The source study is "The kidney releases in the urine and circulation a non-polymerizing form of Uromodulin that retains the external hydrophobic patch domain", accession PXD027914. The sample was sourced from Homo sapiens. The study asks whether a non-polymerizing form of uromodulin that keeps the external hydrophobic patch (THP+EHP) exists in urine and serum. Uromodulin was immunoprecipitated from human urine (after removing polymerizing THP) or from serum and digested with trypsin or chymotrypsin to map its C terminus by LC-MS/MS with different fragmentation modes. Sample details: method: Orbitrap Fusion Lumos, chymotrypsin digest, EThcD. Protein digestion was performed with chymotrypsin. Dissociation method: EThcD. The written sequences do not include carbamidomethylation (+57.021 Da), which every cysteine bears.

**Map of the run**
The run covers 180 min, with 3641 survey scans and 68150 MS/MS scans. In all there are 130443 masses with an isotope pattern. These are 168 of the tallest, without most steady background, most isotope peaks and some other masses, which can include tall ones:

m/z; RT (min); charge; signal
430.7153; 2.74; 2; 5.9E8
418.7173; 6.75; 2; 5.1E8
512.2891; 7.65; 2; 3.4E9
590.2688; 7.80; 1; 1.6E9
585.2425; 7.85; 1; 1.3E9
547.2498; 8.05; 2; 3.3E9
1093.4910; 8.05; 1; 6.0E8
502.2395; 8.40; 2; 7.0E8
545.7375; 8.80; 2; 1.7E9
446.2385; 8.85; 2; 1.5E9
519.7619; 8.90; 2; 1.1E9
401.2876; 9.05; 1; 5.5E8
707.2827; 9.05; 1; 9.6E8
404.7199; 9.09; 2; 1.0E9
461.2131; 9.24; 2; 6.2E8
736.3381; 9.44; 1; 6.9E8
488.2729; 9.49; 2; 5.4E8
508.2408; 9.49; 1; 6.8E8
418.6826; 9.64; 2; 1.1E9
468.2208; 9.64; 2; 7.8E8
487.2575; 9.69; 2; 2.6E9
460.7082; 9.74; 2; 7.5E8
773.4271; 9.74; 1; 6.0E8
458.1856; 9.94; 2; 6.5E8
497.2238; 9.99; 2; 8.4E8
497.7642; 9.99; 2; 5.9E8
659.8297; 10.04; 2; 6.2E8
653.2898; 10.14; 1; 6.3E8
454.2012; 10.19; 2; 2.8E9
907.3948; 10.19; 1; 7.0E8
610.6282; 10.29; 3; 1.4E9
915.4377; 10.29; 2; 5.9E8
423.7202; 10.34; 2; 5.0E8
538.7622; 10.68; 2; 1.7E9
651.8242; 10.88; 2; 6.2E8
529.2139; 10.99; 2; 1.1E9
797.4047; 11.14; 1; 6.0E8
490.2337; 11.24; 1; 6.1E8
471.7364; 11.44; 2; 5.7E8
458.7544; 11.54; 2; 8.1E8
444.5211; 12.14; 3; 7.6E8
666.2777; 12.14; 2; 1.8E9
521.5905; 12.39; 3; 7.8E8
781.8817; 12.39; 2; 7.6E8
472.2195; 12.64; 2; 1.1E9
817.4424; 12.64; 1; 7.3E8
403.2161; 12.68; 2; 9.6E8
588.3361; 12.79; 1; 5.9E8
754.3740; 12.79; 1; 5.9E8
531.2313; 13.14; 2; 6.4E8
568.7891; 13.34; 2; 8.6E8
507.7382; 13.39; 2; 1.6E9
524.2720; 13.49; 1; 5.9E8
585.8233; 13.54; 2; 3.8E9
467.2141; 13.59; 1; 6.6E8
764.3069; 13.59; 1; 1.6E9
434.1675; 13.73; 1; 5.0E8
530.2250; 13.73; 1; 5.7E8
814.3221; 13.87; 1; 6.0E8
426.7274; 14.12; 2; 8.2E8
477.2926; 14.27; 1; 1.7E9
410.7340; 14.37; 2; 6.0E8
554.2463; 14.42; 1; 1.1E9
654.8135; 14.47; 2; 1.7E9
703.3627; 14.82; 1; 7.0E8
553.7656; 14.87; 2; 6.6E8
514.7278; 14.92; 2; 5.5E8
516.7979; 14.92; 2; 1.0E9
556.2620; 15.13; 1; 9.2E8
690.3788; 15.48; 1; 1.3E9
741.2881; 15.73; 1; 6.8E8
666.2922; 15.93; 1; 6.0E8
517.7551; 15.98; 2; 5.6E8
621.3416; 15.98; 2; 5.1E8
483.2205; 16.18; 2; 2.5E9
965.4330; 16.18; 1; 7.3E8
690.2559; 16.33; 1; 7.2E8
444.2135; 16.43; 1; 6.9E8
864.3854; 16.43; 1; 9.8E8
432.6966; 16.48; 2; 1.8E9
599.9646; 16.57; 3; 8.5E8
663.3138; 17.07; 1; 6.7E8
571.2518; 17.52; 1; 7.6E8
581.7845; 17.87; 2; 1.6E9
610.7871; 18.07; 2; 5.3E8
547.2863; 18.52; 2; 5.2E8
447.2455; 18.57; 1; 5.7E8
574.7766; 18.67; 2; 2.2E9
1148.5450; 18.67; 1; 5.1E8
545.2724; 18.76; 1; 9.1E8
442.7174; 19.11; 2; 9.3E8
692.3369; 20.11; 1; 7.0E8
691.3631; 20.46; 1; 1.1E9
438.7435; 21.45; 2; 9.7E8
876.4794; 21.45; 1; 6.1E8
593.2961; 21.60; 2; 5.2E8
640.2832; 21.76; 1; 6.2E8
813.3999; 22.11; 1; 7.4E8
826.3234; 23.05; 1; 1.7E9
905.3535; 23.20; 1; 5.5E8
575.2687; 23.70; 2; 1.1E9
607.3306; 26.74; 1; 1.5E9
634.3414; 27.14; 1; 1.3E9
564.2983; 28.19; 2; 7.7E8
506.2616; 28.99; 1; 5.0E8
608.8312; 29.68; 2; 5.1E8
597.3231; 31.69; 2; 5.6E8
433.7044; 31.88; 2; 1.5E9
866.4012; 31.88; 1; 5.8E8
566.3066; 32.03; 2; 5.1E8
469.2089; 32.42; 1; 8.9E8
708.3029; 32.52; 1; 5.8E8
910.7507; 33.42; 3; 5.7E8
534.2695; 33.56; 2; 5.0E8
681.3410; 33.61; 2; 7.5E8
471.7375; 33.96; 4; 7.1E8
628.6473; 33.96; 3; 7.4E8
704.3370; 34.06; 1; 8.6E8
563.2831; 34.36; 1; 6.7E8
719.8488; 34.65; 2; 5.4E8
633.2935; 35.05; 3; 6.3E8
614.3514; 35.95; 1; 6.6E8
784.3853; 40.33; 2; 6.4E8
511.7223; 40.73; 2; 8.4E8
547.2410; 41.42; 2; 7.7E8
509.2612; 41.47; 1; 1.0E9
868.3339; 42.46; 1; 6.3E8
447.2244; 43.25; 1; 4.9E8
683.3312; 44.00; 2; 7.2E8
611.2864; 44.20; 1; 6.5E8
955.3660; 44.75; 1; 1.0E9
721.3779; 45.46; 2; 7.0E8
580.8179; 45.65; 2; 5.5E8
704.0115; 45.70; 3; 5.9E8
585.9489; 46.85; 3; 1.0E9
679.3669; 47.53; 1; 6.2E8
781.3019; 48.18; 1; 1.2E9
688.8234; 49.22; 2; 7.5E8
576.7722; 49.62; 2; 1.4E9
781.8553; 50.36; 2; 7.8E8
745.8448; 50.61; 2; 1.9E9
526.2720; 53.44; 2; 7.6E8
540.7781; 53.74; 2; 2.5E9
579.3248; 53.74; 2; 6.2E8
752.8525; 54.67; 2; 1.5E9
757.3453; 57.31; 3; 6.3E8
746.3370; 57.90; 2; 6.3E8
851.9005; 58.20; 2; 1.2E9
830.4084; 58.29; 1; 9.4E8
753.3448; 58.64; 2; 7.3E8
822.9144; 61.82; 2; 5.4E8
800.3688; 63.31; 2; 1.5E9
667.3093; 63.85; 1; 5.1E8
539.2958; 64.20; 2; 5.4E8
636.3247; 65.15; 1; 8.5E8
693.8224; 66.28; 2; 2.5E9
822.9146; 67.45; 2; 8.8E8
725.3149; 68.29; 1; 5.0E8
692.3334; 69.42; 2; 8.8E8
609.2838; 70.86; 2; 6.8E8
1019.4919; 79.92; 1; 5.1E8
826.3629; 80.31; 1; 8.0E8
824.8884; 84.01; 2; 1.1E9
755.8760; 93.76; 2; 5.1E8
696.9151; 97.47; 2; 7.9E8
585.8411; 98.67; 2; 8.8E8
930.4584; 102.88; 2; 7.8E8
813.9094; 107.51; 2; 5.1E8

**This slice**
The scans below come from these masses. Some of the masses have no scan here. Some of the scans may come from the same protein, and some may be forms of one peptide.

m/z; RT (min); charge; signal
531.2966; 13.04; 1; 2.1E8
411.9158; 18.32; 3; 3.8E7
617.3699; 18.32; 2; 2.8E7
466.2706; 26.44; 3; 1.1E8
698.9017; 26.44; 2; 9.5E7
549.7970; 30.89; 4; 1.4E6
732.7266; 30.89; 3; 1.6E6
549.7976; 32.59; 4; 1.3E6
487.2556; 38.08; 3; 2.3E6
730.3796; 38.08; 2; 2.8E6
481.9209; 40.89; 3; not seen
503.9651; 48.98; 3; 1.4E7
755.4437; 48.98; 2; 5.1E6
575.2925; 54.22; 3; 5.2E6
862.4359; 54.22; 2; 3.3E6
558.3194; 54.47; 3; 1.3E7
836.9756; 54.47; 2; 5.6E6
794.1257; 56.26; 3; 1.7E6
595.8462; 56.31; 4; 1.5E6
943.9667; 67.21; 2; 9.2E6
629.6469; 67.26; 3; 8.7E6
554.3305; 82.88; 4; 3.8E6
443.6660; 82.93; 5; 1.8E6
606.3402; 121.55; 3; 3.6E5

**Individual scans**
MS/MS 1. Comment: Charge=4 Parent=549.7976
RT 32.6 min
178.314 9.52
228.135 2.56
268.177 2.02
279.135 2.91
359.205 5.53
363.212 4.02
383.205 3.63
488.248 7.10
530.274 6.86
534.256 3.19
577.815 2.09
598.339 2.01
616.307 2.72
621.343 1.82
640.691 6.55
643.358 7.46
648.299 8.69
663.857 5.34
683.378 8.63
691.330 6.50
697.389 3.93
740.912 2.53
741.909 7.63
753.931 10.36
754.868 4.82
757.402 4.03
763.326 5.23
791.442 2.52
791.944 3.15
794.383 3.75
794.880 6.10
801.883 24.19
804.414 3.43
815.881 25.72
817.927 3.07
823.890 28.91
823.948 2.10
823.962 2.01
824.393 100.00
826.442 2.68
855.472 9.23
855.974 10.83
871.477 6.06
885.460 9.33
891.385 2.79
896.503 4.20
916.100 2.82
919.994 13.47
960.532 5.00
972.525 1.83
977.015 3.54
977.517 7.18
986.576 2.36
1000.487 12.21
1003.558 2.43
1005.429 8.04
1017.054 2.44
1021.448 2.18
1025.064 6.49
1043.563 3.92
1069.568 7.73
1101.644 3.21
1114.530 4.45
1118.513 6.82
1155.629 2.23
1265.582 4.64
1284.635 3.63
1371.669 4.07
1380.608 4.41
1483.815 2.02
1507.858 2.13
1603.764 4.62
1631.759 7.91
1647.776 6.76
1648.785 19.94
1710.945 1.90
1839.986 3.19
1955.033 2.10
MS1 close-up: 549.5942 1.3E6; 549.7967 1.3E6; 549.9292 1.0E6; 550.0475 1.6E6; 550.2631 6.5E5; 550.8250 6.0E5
Leading candidate: INNEQVRTARPPLREQQF
P(correct): 99%
Peaks accounted for: 919.994 [z15(2+)], 855.974 [z14(2+) M+1], 753.931 [c13(2+)], 855.472 [z14(2+)], 683.378 [c17(3+)], 741.909 [z12(2+)], 977.517 [z16(2+) M+1], 488.248 [c4], 640.691 [c16(3+)], 691.330 [z5], 871.477 [c7], 359.205 [c3], 663.857 [z11(2+)], 960.532 [c16(2+)], 896.503 [c15(2+)], 697.389 [c12(2+)], 1043.563 [c9], 977.015 [z16(2+)], 804.414 [z6], 1839.986 [z15+H], 791.944 [z13(2+) M+1], 279.135 [z2+H], 616.307 [c5], 228.135 [b2], 740.912 [y12-H2O(2+)], 791.442 [z13(2+)], 1155.629 [z9+H], 577.815 [z9(2+)], 1483.815 [z12+H], 1710.945 [z14+H], 972.525 [c8], 621.343 [y10(2+)]

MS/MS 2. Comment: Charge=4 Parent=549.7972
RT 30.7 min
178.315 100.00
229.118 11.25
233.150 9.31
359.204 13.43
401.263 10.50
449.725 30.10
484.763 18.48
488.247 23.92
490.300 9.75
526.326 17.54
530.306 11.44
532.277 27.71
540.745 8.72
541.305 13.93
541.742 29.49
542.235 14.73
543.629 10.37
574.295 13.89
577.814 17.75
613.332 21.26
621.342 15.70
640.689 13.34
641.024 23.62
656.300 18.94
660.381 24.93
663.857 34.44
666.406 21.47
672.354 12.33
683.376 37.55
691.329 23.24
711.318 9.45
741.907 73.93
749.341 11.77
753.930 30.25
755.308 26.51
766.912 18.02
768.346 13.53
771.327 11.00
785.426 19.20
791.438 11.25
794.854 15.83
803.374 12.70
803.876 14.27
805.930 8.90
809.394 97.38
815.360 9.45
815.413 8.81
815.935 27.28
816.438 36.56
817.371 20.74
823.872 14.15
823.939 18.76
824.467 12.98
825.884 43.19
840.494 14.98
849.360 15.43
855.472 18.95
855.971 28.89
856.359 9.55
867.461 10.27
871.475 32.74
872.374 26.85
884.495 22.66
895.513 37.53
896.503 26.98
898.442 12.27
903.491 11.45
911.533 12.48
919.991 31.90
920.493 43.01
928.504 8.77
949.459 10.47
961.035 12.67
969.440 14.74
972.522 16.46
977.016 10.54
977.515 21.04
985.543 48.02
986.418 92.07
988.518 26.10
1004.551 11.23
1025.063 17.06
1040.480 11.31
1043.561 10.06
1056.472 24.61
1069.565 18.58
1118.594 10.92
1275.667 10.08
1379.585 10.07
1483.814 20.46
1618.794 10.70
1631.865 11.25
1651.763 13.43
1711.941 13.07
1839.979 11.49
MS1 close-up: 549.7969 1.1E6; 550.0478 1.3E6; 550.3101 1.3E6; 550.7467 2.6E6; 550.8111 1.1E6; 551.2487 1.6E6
The same precursor as scan 1, but 2 min earlier. The peaks in common include that scan's z5, z9(2+), z11(2+), z12(2+), z13(2+), z14(2+), z15(2+) and z16(2+).
Leading candidate: INNEQVRTARPPLREQQF
P(correct): 99%
Peaks accounted for: 741.907 [z12(2+)], 920.493 [z15(2+) M+1], 683.376 [c17(3+)], 663.857 [z11(2+)], 871.475 [c7], 919.991 [z15(2+)], 753.930 [c13(2+)], 855.971 [z14(2+) M+1], 896.503 [c15(2+)], 488.247 [c4], 641.024 [c16(3+) M+1], 691.329 [z5], 613.332 [z10(2+)], 977.515 [z16(2+) M+1], 1483.814 [z12+H], 855.472 [z14(2+)], 577.814 [z9(2+)], 972.522 [c8], 621.342 [y10(2+)], 359.204 [c3], 640.689 [c16(3+)], 1839.979 [z15+H], 791.438 [z13(2+)], 977.016 [z16(2+)], 1043.561 [c9]

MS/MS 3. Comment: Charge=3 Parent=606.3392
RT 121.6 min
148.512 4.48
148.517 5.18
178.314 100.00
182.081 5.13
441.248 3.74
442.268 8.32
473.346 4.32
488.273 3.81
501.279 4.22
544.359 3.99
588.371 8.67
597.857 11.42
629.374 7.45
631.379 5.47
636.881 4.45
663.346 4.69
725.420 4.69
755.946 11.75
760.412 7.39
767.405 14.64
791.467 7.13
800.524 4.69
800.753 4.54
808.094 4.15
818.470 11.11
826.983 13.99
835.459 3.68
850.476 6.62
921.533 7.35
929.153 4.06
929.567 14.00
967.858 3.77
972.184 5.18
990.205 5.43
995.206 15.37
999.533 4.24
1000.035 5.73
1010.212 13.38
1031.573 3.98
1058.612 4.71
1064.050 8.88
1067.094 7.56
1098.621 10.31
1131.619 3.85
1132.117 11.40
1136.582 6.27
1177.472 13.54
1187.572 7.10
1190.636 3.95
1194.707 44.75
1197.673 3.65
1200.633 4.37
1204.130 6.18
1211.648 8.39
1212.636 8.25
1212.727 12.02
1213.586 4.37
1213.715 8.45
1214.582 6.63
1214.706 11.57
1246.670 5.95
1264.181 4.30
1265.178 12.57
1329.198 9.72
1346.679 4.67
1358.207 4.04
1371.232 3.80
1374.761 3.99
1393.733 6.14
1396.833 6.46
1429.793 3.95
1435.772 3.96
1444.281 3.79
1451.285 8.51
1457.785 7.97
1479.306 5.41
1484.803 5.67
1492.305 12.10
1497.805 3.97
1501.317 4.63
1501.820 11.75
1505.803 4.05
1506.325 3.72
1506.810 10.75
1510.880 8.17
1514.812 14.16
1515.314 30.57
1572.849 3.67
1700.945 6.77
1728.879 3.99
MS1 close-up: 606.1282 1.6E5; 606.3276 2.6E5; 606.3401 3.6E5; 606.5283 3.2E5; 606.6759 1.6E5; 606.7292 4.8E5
Leading candidate: TKILDVLEEIPKNAAY
P(correct): 99%
From: NADH dehydrogenase [ubiquinone] 1 alpha subcomplex subunit 5 (NDUFA5, Q16718)
Peaks accounted for: 929.567 [c8], 826.983 [c15(2+)], 755.946 [c13(2+)], 818.470 [b15(2+)], 588.371 [c5], 1510.880 [c13], 760.412 [z7], 791.467 [c14(2+)], 1700.945 [z15+H], 850.476 [z15(2+)], 1396.833 [c12], 1246.670 [y11], 182.081 [y1], 1058.612 [c9], 800.524 [c7], 663.346 [y6], 1346.679 [z12+H], 473.346 [c4], 1572.849 [z14+H]

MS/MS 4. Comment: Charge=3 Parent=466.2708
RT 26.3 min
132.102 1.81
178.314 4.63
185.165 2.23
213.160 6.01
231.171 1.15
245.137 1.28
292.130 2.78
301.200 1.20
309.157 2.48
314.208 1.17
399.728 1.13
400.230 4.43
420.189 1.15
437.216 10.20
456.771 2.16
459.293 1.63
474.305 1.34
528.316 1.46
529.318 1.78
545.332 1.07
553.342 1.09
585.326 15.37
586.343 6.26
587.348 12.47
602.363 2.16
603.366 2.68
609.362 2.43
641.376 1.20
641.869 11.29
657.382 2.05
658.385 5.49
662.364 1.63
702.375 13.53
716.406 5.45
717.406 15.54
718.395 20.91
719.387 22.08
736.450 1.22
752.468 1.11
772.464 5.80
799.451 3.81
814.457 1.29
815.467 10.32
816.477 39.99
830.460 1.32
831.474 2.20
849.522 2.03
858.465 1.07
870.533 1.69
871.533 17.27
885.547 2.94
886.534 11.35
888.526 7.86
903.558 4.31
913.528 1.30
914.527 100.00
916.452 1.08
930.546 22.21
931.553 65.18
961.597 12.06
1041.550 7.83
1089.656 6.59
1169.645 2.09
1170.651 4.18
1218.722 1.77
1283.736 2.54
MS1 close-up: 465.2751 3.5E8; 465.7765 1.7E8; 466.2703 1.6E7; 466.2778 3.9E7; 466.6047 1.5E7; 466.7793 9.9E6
Leading candidate: YQQKPGQPPKLL
P(correct): 99%
From: Immunoglobulin kappa variable 4-1 (IGKV4-1, P06312)
Peaks accounted for: 719.387 [c6], 585.326 [c10(2+)], 961.597 [z9], 641.869 [c11(2+)], 437.216 [c3], 1041.550 [c9], 1089.656 [z10], 292.130 [b2], 309.157 [c2], 609.362 [z11(2+)], 1169.645 [c10], 849.522 [y8], 132.102 [y1], 1218.722 [z11+H], 662.364 [c5], 736.450 [z7], 420.189 [b3], 752.468 [y7], 553.342 [y10(2+)], 545.332 [z10(2+)]

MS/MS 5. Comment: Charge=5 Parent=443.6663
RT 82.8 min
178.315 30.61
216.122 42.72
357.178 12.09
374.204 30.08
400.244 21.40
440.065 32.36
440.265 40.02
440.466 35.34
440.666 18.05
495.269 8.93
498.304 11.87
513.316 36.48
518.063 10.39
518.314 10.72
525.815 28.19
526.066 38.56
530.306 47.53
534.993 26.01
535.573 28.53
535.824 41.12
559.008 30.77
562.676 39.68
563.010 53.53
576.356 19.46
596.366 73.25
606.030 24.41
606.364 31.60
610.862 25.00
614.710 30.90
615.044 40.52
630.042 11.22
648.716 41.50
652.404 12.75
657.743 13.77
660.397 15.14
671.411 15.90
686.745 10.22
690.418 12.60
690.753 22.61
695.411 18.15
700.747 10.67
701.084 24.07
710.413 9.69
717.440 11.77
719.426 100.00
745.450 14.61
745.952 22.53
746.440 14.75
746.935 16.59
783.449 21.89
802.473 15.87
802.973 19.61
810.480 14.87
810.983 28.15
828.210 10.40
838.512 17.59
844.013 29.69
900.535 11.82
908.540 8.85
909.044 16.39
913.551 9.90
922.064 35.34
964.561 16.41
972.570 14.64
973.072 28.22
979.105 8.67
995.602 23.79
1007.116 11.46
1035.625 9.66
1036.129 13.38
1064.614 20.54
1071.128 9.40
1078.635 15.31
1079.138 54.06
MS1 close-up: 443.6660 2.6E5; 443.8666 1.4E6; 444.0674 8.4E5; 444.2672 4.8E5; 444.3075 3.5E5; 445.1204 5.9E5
Leading candidate: EGGIRVPGIVRWPGKVPAGRL
P(correct): 99%
From: Arylsulfatase F (ARSF, P54793)
Peaks accounted for: 596.366 [z6], 563.010 [z16(3+) M+1], 530.306 [c5], 648.716 [c19(3+)], 615.044 [z17(3+) M+1], 440.265 [parent-NH3(5+)], 562.676 [z16(3+)], 513.316 [y5], 440.466 [parent-NH3(5+) M+1], 440.065 [parent-H2O(5+)], 606.364 [c17(3+) M+1], 614.710 [z17(3+)], 374.204 [c4], 973.072 [c19(2+) M+1], 810.983 [c15(2+) M+1], 534.993 [y15(3+)], 610.862 [z11(2+)], 606.030 [c17(3+)], 701.084 [c20(3+) M+1], 995.602 [c10], 690.753 [z20(3+) M+1], 745.952 [z14(2+) M+1], 783.449 [c8], 400.244 [z4], 1064.614 [z10], 576.356 [c11(2+)], 440.666 [parent-NH3(5+) M+2], 746.935 [c14(2+) M+1], 909.044 [c17(2+) M+1], 671.411 [z19(3+)], 660.397 [z12(2+)], 810.480 [c15(2+)], 746.440 [c14(2+)], 972.570 [c19(2+)], 745.450 [z14(2+)], 657.743 [y18(3+)], 652.404 [z18(3+)], 690.418 [z20(3+)], 357.178 [b4], 498.304 [c10(2+)], 700.747 [c20(3+)], 495.269 [b5-H2O], 908.540 [c17(2+)]

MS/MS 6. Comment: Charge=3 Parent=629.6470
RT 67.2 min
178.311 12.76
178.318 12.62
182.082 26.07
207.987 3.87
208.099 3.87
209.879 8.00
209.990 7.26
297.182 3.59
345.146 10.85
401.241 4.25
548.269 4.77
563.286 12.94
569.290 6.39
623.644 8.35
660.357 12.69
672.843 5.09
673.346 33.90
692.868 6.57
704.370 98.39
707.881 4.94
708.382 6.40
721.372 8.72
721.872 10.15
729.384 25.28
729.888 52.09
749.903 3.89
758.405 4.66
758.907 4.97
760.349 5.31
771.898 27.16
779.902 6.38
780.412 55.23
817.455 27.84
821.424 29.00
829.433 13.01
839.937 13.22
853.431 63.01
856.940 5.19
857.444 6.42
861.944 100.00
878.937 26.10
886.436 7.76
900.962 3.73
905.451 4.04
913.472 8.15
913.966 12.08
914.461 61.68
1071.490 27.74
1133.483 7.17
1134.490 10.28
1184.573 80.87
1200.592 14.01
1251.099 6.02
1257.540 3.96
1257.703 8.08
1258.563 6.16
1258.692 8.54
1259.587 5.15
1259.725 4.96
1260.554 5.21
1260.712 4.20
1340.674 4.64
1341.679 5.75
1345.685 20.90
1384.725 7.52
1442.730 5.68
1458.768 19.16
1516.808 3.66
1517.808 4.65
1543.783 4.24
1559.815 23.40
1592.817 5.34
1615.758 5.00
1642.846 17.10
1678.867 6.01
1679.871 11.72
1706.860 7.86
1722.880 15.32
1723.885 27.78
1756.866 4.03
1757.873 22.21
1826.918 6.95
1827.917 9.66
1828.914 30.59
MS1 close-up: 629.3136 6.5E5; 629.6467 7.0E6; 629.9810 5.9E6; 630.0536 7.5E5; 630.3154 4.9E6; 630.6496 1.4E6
Leading candidate: NDVTTRLRENELTYY
P(correct): 99%
From: CD59 glycoprotein (CD59, P13987)
Peaks accounted for: 861.944 [c14(2+)], 704.370 [c6], 1184.573 [z9], 853.431 [b14(2+)], 780.412 [c13(2+)], 729.888 [c12(2+)], 673.346 [c11(2+)], 821.424 [z13(2+)], 817.455 [c7], 1723.885 [c14 M+1], 1071.490 [z8], 771.898 [b13(2+)], 878.937 [z14(2+)], 182.082 [y1], 1559.815 [c13], 1757.873 [z14+H], 1345.685 [c11], 1458.768 [c12], 1642.846 [z13+H], 1722.880 [c14], 1200.592 [y9], 829.433 [y13(2+)], 345.146 [y2], 721.872 [b12(2+) M+1], 721.372 [b12(2+)], 623.644 [parent-H2O(3+)], 779.902 [y12(2+)], 1341.679 [z10+H], 1442.730 [z11+H], 548.269 [c5], 1340.674 [z10], 1543.783 [z12+H], 1756.866 [z14]

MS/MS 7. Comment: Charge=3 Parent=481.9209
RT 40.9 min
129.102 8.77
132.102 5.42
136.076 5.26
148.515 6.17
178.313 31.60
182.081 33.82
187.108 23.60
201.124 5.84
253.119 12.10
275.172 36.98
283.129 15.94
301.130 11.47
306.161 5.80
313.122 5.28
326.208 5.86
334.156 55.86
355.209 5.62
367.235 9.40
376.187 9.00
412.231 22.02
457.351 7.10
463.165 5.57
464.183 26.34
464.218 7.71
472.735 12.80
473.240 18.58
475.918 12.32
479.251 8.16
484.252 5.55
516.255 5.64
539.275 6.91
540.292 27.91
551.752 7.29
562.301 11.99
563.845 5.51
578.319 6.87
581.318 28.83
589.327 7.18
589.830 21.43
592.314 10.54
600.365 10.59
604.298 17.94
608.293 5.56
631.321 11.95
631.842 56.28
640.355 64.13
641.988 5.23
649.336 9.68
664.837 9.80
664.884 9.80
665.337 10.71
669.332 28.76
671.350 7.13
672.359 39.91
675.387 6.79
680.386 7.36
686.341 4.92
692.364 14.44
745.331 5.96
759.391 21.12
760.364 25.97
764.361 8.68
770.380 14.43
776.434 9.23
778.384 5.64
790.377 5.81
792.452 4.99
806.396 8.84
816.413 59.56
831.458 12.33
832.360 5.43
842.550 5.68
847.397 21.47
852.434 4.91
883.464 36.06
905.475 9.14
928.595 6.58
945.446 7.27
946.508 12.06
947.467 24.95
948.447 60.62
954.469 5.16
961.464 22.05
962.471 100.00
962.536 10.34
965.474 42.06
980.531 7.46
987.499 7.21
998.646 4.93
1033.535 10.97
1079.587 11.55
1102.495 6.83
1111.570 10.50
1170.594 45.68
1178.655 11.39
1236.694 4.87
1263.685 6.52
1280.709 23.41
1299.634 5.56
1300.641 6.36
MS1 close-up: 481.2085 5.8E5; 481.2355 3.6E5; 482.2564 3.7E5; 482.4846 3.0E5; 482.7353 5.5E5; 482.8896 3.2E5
Leading candidate: KEHQETIVPVTY
P(correct): 99%
From: Arylsulfatase F (ARSF, P54793)
Peaks accounted for: 640.355 [c11(2+)], 631.842 [b11(2+)], 1170.594 [z10], 275.172 [c2], 883.464 [c7], 182.081 [y1], 581.318 [b10(2+)], 669.332 [c5], 540.292 [c4], 412.231 [c3], 589.830 [c10(2+)], 283.129 [y2], 770.380 [c6], 475.918 [parent-H2O(3+)], 562.301 [z5], 1079.587 [c9], 1178.655 [c10], 1033.535 [z9], 776.434 [z7], 905.475 [z8], 479.251 [y4], 578.319 [y5], 675.387 [z6], 1300.641 [z11+H], 1299.634 [z11], 136.076 [imm(Y)], 792.452 [y7]

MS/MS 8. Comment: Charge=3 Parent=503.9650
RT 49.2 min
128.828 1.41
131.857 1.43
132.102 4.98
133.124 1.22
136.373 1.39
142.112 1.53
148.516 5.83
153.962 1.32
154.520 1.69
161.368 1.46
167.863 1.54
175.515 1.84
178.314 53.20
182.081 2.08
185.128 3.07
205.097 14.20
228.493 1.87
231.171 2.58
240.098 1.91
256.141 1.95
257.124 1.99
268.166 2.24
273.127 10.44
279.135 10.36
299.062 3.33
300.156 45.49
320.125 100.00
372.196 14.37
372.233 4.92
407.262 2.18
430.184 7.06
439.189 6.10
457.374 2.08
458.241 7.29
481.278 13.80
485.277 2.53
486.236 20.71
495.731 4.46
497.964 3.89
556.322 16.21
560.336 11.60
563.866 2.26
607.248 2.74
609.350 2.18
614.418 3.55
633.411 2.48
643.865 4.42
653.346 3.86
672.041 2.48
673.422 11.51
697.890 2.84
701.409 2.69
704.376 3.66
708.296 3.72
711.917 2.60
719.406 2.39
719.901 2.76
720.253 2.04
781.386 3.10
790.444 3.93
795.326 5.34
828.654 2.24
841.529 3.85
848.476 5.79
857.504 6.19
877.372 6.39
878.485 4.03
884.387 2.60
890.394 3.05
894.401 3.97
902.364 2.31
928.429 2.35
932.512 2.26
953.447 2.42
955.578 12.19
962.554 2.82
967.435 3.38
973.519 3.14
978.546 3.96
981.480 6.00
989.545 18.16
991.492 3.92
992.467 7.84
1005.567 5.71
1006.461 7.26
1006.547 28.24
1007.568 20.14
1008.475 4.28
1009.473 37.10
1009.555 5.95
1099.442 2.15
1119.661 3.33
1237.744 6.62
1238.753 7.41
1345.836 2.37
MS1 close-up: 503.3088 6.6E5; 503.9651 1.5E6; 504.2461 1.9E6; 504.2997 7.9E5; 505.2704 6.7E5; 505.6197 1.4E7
Leading candidate: QQKPGQPPKLLIY
P(correct): 90%
From: Immunoglobulin kappa variable 4-1 (IGKV4-1, P06312)
Peaks accounted for: 989.545 [b9], 556.322 [c5], 955.578 [z8], 560.336 [c10(2+)], 673.422 [c12(2+)], 1238.753 [z11+H], 1237.744 [z11], 1005.567 [c9-H], 878.485 [c8], 497.964 [parent-H2O(3+)], 1119.661 [c10], 633.411 [z5], 1345.836 [c12], 182.081 [y1], 257.124 [b2], 240.098 [b2-NH3]

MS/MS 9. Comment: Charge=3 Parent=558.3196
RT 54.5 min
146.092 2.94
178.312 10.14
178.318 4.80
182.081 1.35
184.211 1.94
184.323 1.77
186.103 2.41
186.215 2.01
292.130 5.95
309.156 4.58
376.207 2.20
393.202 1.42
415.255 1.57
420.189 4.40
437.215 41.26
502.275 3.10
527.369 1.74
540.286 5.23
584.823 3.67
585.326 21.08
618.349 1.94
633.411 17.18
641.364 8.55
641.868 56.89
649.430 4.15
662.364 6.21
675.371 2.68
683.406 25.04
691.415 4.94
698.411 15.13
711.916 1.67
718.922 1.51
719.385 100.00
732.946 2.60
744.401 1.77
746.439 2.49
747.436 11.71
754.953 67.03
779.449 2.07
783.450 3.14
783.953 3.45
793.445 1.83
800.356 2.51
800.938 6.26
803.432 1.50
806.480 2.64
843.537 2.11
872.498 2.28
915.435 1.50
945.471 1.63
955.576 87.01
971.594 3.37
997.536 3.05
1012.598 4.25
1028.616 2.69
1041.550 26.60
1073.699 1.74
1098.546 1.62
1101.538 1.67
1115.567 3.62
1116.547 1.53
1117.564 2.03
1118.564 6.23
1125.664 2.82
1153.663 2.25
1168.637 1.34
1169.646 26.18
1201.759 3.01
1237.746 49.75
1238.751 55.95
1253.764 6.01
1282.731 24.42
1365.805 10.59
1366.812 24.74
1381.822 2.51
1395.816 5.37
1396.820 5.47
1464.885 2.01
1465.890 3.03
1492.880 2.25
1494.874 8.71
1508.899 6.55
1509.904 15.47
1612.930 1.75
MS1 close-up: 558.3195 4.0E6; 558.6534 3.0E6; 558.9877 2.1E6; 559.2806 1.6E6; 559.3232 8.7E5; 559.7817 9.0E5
Against scan 8, this peptide measures about 163.06 Da heavier. Recurring here: that scan's y1, z5, z8 and z11. Moved by the same mass, divided by the ion's charge: scan 8's b2 to 420.189 (b3 here), c5 to 719.385 (c6 here), c8 to 1041.550 (c9 here), c10 to 1282.731 (c11 here), c10(2+) to 641.868 (c11(2+) here).
Leading candidate: YQQKPGQPPKLLIY
P(correct): 99%
From: Immunoglobulin kappa variable 4-1 (IGKV4-1, P06312)
Peaks accounted for: 719.385 [c6], 955.576 [z8], 754.953 [c13(2+)], 641.868 [c11(2+)], 1238.751 [z11+H], 1237.746 [z11], 437.215 [c3], 1041.550 [c9], 1169.646 [c10], 683.406 [z12(2+)], 1366.812 [z12+H], 1282.731 [c11], 585.326 [c10(2+)], 633.411 [z5], 698.411 [c12(2+)], 747.436 [z13(2+)], 1365.805 [z12], 1494.874 [z13+H], 1508.899 [c13], 662.364 [c5], 1253.764 [y11], 292.130 [b2], 1396.820 [c12 M+1], 1395.816 [c12], 691.415 [y12(2+)], 309.156 [c2], 420.189 [b3], 1012.598 [z9], 649.430 [y5], 971.594 [y8], 1125.664 [y10], 1028.616 [y9], 1381.822 [y12], 746.439 [b13(2+)], 843.537 [y7], 182.081 [y1], 1168.637 [c10-H]

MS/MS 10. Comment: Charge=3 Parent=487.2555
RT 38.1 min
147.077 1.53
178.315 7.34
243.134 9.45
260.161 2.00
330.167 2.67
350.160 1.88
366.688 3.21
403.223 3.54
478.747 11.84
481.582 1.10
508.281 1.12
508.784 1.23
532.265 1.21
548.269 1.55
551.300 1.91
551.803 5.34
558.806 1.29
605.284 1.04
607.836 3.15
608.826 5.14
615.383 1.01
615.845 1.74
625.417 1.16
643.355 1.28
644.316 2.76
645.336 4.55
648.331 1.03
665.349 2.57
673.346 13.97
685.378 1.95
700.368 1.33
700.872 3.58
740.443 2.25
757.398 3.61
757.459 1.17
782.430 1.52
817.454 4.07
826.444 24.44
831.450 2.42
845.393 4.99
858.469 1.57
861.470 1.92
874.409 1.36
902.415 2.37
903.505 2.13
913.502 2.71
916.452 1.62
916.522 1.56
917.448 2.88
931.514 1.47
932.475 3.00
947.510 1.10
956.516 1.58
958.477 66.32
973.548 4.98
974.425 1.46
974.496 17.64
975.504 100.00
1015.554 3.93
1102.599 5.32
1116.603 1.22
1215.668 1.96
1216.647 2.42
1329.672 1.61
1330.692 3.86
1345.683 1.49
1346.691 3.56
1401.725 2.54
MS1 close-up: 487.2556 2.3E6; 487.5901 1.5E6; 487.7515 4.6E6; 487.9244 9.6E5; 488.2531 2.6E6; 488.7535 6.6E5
Compared with scan 6, the neutral mass is about 427.17 Da lighter. The peaks in common include that scan's c5 and c7. Shifted by that mass, divided by the ion's charge: scan 6's y13(2+) to 615.845 (y10(2+) here), z8 to 644.316 (z5 here), z9 to 757.398 (z6 here), z10 to 913.502 (z7 here), z13(2+) to 607.836 (z10(2+) here).
Leading candidate: NDVTTRLRENEL
P(correct): 99%
From: CD59 glycoprotein (CD59, P13987)
Peaks accounted for: 243.134 [y2-H2O], 551.803 [c9(2+)], 1102.599 [c9], 608.826 [c10(2+)], 973.548 [c8], 817.454 [c7], 1015.554 [z8+H], 1330.692 [z11+H], 757.398 [z6], 607.836 [z10(2+)], 644.316 [z5], 913.502 [z7], 665.349 [z11(2+)], 1216.647 [c10], 1215.668 [z10+H], 615.845 [y10(2+)], 1329.672 [z11], 956.516 [b8], 548.269 [c5], 782.430 [b7-H2O], 1116.603 [z9+H], 481.582 [parent-NH3(3+)]

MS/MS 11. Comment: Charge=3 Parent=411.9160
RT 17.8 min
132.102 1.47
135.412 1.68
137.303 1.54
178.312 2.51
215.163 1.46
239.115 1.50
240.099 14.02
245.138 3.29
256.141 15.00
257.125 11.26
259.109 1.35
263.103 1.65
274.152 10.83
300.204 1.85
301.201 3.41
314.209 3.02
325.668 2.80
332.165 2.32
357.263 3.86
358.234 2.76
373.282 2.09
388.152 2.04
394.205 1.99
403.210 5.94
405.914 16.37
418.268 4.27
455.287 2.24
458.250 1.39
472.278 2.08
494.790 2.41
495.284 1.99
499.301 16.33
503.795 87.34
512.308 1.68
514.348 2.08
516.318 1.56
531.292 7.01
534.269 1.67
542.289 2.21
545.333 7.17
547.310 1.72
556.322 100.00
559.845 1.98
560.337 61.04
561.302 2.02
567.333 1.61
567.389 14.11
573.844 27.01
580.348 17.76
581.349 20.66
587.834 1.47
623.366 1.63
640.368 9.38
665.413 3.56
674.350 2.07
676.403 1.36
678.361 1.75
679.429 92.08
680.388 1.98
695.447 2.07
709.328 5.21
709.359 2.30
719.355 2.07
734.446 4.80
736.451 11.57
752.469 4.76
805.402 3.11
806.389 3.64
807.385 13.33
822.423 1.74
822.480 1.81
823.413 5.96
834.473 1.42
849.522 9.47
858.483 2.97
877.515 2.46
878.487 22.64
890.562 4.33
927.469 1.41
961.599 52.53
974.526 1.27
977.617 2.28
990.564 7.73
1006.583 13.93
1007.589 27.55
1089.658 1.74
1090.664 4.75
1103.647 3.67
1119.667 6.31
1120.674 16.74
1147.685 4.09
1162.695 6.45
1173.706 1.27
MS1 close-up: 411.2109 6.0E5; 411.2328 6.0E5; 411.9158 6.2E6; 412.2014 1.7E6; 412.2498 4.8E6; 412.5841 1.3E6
Relative to scan 4, this peptide measures about 163.06 Da lighter. The peaks in common include that scan's y1, y7, y8, z7, z9, z10 and z10(2+). Shifted by that mass: that scan's b3 to 257.125 (b2 here), c3 to 274.152 (c2 here), c5 to 499.301 (c4 here), c6 to 556.322 (c5 here), c9 to 878.487 (c8 here).
Leading candidate: QQKPGQPPKLL
P(correct): 99%
From: Immunoglobulin kappa variable 4-1 (IGKV4-1, P06312)
Peaks accounted for: 556.322 [c5], 679.429 [z6], 503.795 [c9(2+)], 560.337 [c10(2+)], 961.599 [z9], 878.487 [c8], 405.914 [parent-H2O(3+)], 499.301 [c4], 567.389 [y5], 240.099 [b2-NH3], 1006.583 [c9], 736.451 [z7], 257.125 [b2], 274.152 [c2], 849.522 [y8], 545.333 [z10(2+)], 1119.667 [c10], 752.469 [y7], 1090.664 [z10+H], 357.263 [z3], 325.668 [b6-NH3(2+)], 977.617 [y9], 373.282 [y3], 695.447 [y6], 495.284 [b9(2+)], 1089.658 [z10], 239.115 [b2-H2O], 132.102 [y1]

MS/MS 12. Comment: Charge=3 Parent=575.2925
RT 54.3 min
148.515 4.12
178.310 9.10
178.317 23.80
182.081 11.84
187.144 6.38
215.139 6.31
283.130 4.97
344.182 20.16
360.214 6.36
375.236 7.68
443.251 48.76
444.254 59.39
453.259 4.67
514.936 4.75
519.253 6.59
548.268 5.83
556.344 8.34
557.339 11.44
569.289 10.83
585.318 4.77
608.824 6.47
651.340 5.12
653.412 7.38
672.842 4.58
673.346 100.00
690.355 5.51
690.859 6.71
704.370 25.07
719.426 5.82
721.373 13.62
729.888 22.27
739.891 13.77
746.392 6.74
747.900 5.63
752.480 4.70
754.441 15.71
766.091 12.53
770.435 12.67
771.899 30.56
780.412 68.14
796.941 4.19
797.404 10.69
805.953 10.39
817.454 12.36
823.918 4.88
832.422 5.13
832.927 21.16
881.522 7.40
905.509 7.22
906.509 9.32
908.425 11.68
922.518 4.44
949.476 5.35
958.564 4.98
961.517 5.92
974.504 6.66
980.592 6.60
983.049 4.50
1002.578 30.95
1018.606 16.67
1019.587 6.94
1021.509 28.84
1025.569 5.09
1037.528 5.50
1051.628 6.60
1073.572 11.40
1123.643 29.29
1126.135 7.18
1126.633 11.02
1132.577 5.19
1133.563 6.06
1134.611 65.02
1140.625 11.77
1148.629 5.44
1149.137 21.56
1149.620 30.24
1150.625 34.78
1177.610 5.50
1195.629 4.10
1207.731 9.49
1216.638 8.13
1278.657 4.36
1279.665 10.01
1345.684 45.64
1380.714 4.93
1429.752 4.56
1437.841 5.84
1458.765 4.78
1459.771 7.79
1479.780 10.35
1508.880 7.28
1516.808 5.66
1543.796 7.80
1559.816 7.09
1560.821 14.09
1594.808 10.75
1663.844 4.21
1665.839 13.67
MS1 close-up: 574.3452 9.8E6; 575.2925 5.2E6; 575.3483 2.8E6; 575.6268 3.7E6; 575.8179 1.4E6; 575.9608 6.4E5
Against scan 6, this peptide measures about 163.06 Da lighter. Recurring here: scan 6's c7, c11, c11(2+), c12, c12(2+), c13, c13(2+) and y1. Shifted by that mass, divided by the ion's charge: scan 6's y9 to 1037.528 (y8 here), y13(2+) to 747.900 (y12(2+) here), z8 to 908.425 (z7 here), z9 to 1021.509 (z8 here), z10 to 1177.610 (z9 here).
Leading candidate: NDVTTRLRENELTY
P(correct): 99%
From: CD59 glycoprotein (CD59, P13987)
Peaks accounted for: 673.346 [c11(2+)], 780.412 [c13(2+)], 1345.684 [c11], 771.899 [b13(2+)], 1021.509 [z8], 704.370 [c6], 729.888 [c12(2+)], 344.182 [ELT internal], 739.891 [z12(2+)], 721.373 [b12(2+)], 817.454 [c7], 182.081 [y1], 908.425 [z7], 569.289 [parent-H2O(3+)], 1594.808 [z13+H], 797.404 [z13(2+)], 1479.780 [z12+H], 1279.665 [z10+H], 1216.638 [c10], 1459.771 [c12 M+1], 1559.816 [c13], 690.859 [z11(2+) M+1], 608.824 [c10(2+)], 548.268 [c5], 747.900 [y12(2+)], 690.355 [z11(2+)], 1037.528 [y8], 1177.610 [z9], 283.130 [y2], 1380.714 [z11+H], 1458.765 [c12], 1278.657 [z10]

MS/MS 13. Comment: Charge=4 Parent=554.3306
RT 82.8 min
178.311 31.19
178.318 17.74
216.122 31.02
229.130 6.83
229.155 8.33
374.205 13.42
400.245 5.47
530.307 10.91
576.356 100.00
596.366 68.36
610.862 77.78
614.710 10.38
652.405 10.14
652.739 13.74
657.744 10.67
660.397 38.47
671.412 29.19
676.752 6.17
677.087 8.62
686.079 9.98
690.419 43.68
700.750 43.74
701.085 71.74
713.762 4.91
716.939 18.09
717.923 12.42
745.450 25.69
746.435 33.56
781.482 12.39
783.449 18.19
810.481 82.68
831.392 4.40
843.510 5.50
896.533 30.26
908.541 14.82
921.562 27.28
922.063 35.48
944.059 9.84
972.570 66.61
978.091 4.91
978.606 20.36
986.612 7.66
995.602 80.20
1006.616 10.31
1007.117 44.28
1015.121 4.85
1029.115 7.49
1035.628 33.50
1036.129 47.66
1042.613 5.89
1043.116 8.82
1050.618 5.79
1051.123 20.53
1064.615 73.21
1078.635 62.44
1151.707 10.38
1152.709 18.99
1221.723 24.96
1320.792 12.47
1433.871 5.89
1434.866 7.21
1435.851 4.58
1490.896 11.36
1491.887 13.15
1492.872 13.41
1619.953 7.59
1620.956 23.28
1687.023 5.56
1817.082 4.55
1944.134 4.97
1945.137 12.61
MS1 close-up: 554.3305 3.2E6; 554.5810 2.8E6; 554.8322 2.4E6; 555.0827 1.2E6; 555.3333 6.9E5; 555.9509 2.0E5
Same neutral mass as scan 5, at another charge and at about the same time. Shared peaks include that scan's z10, z11(2+), z12(2+), z14(2+), z17(3+), z18(3+), z19(3+) and z20(3+).
Leading candidate: EGGIRVPGIVRWPGKVPAGRL
P(correct): 99%
From: Arylsulfatase F (ARSF, P54793)
Peaks accounted for: 576.356 [c11(2+)], 810.481 [c15(2+)], 995.602 [c10], 610.862 [z11(2+)], 1064.615 [z10], 701.085 [c20(3+) M+1], 596.366 [z6], 972.570 [c19(2+)], 700.750 [c20(3+)], 690.419 [z20(3+)], 660.397 [z12(2+)], 922.063 [z17(2+) M+1], 746.435 [c14(2+)], 896.533 [c9], 671.412 [z19(3+)], 921.562 [z17(2+)], 745.450 [z14(2+)], 1221.723 [z11+H], 783.449 [c8], 716.939 [z13(2+)], 908.541 [c17(2+)], 652.739 [z18(3+) M+1], 374.205 [c4], 1491.887 [z14+H M+1], 1320.792 [z12+H], 717.923 [c13(2+)], 781.482 [z8], 1490.896 [z14+H], 530.307 [c5], 657.744 [y18(3+)], 614.710 [z17(3+)], 1151.707 [c11], 1006.616 [z19(2+)], 652.405 [z18(3+)], 944.059 [c18(2+)], 677.087 [y19(3+) M+1], 1619.953 [c15], 1434.866 [z13+H M+1], 676.752 [y19(3+)], 1433.871 [z13+H], 1050.618 [c20(2+)], 1687.023 [z16+H], 843.510 [z16(2+)], 400.245 [z4], 1944.134 [c19]

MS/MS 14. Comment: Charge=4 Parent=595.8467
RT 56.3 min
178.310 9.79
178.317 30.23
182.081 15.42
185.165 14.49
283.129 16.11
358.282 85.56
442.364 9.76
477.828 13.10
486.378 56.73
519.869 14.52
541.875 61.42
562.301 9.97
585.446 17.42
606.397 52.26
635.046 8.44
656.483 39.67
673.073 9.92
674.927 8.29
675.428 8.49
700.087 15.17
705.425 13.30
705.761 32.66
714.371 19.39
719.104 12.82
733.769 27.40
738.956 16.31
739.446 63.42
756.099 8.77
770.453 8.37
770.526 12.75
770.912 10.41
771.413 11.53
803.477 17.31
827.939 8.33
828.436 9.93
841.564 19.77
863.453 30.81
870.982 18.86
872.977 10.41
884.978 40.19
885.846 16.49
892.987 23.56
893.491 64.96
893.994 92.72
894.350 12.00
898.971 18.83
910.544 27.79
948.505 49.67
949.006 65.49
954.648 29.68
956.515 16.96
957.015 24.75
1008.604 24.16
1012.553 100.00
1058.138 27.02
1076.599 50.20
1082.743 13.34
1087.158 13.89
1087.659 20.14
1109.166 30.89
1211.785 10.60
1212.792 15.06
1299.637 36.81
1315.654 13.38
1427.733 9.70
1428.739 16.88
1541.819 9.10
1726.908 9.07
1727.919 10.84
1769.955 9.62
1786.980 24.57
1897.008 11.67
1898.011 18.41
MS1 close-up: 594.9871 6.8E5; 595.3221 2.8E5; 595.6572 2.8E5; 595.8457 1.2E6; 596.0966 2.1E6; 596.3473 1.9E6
Compared with scan 7, the neutral mass is about 936.62 Da heavier. Shared peaks include that scan's y1, y2, z5 and z11. Moved by the same mass, divided by the ion's charge: that scan's c2 to 1211.785 (c11 here), c10(2+) to 1058.138 (c19(2+) here).
Leading candidate: VIKKVANALKEHQETIVPVTY
P(correct): 99%
From: Arylsulfatase F (ARSF, P54793)
Peaks accounted for: 1012.553 [z18(2+)], 358.282 [c3], 949.006 [z17(2+) M+1], 739.446 [c20(3+)], 541.875 [c10(2+)], 486.378 [c4], 606.397 [c11(2+)], 1076.599 [z19(2+)], 948.505 [z17(2+)], 656.483 [c6], 1299.637 [z11], 705.761 [c19(3+)], 863.453 [z15(2+)], 954.648 [c9], 910.544 [c16(2+)], 733.769 [b20(3+)], 1058.138 [c19(2+)], 957.015 [y17(2+) M+1], 1008.604 [c18(2+)], 841.564 [c8], 714.371 [z12(2+)], 898.971 [z16(2+)], 1898.011 [z17+H M+1], 585.446 [c5], 803.477 [c14(2+)], 956.515 [y17(2+)], 1428.739 [z12+H], 738.956 [c13(2+)], 283.129 [y2], 182.081 [y1], 700.087 [b19(3+)], 1212.792 [c11 M+1], 185.165 [a2], 1315.654 [y11], 1082.743 [c10], 477.828 [c9(2+)], 770.526 [c7], 1897.008 [z17+H], 771.413 [z13(2+) M+1], 1727.919 [z15+H M+1], 1211.785 [c11], 770.912 [z13(2+)], 562.301 [z5], 1427.733 [z12], 1541.819 [z13+H], 1726.908 [z15+H], 675.428 [c12(2+) M+1], 674.927 [c12(2+)]

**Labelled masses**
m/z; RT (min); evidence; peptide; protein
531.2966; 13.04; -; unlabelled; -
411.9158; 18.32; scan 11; QQKPGQPPKLL; IGKV4-1
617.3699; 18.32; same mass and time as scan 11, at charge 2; QQKPGQPPKLL; IGKV4-1
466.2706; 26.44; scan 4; YQQKPGQPPKLL; IGKV4-1
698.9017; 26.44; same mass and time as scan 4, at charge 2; YQQKPGQPPKLL; IGKV4-1
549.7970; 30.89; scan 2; INNEQVRTARPPLREQQF; -
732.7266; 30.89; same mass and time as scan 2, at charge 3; INNEQVRTARPPLREQQF; -
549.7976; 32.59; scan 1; INNEQVRTARPPLREQQF; -
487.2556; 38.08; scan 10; NDVTTRLRENEL; CD59
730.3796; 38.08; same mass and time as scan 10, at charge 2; NDVTTRLRENEL; CD59
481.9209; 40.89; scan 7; KEHQETIVPVTY; ARSF
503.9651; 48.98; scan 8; QQKPGQPPKLLIY; IGKV4-1
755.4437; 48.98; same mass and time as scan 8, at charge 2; QQKPGQPPKLLIY; IGKV4-1
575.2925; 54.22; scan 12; NDVTTRLRENELTY; CD59
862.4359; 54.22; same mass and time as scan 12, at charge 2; NDVTTRLRENELTY; CD59
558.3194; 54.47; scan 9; YQQKPGQPPKLLIY; IGKV4-1
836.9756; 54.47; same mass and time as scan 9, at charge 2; YQQKPGQPPKLLIY; IGKV4-1
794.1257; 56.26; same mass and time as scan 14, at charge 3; VIKKVANALKEHQETIVPVTY; ARSF
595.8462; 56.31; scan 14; VIKKVANALKEHQETIVPVTY; ARSF
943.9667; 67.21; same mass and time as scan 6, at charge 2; NDVTTRLRENELTYY; CD59
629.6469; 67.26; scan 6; NDVTTRLRENELTYY; CD59
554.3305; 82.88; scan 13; EGGIRVPGIVRWPGKVPAGRL; ARSF
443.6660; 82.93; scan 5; EGGIRVPGIVRWPGKVPAGRL; ARSF
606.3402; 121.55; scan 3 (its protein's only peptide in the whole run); TKILDVLEEIPKNAAY; NDUFA5 (rests on one peptide)

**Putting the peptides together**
- Scans 4, 8, 9 and 11: 4 peptides of Immunoglobulin kappa variable 4-1 (IGKV4-1, P06312). These scans cover residues 62-75 of its 121 residues.
- Scans 5, 7, 13 and 14: 3 peptides of Arylsulfatase F (ARSF, P54793). These scans cover residues 376-396 and 530-550 of its 590 residues.
- Scans 6, 10 and 12: 3 peptides of CD59 glycoprotein (CD59, P13987). These scans cover residues 73-87 of its 128 residues.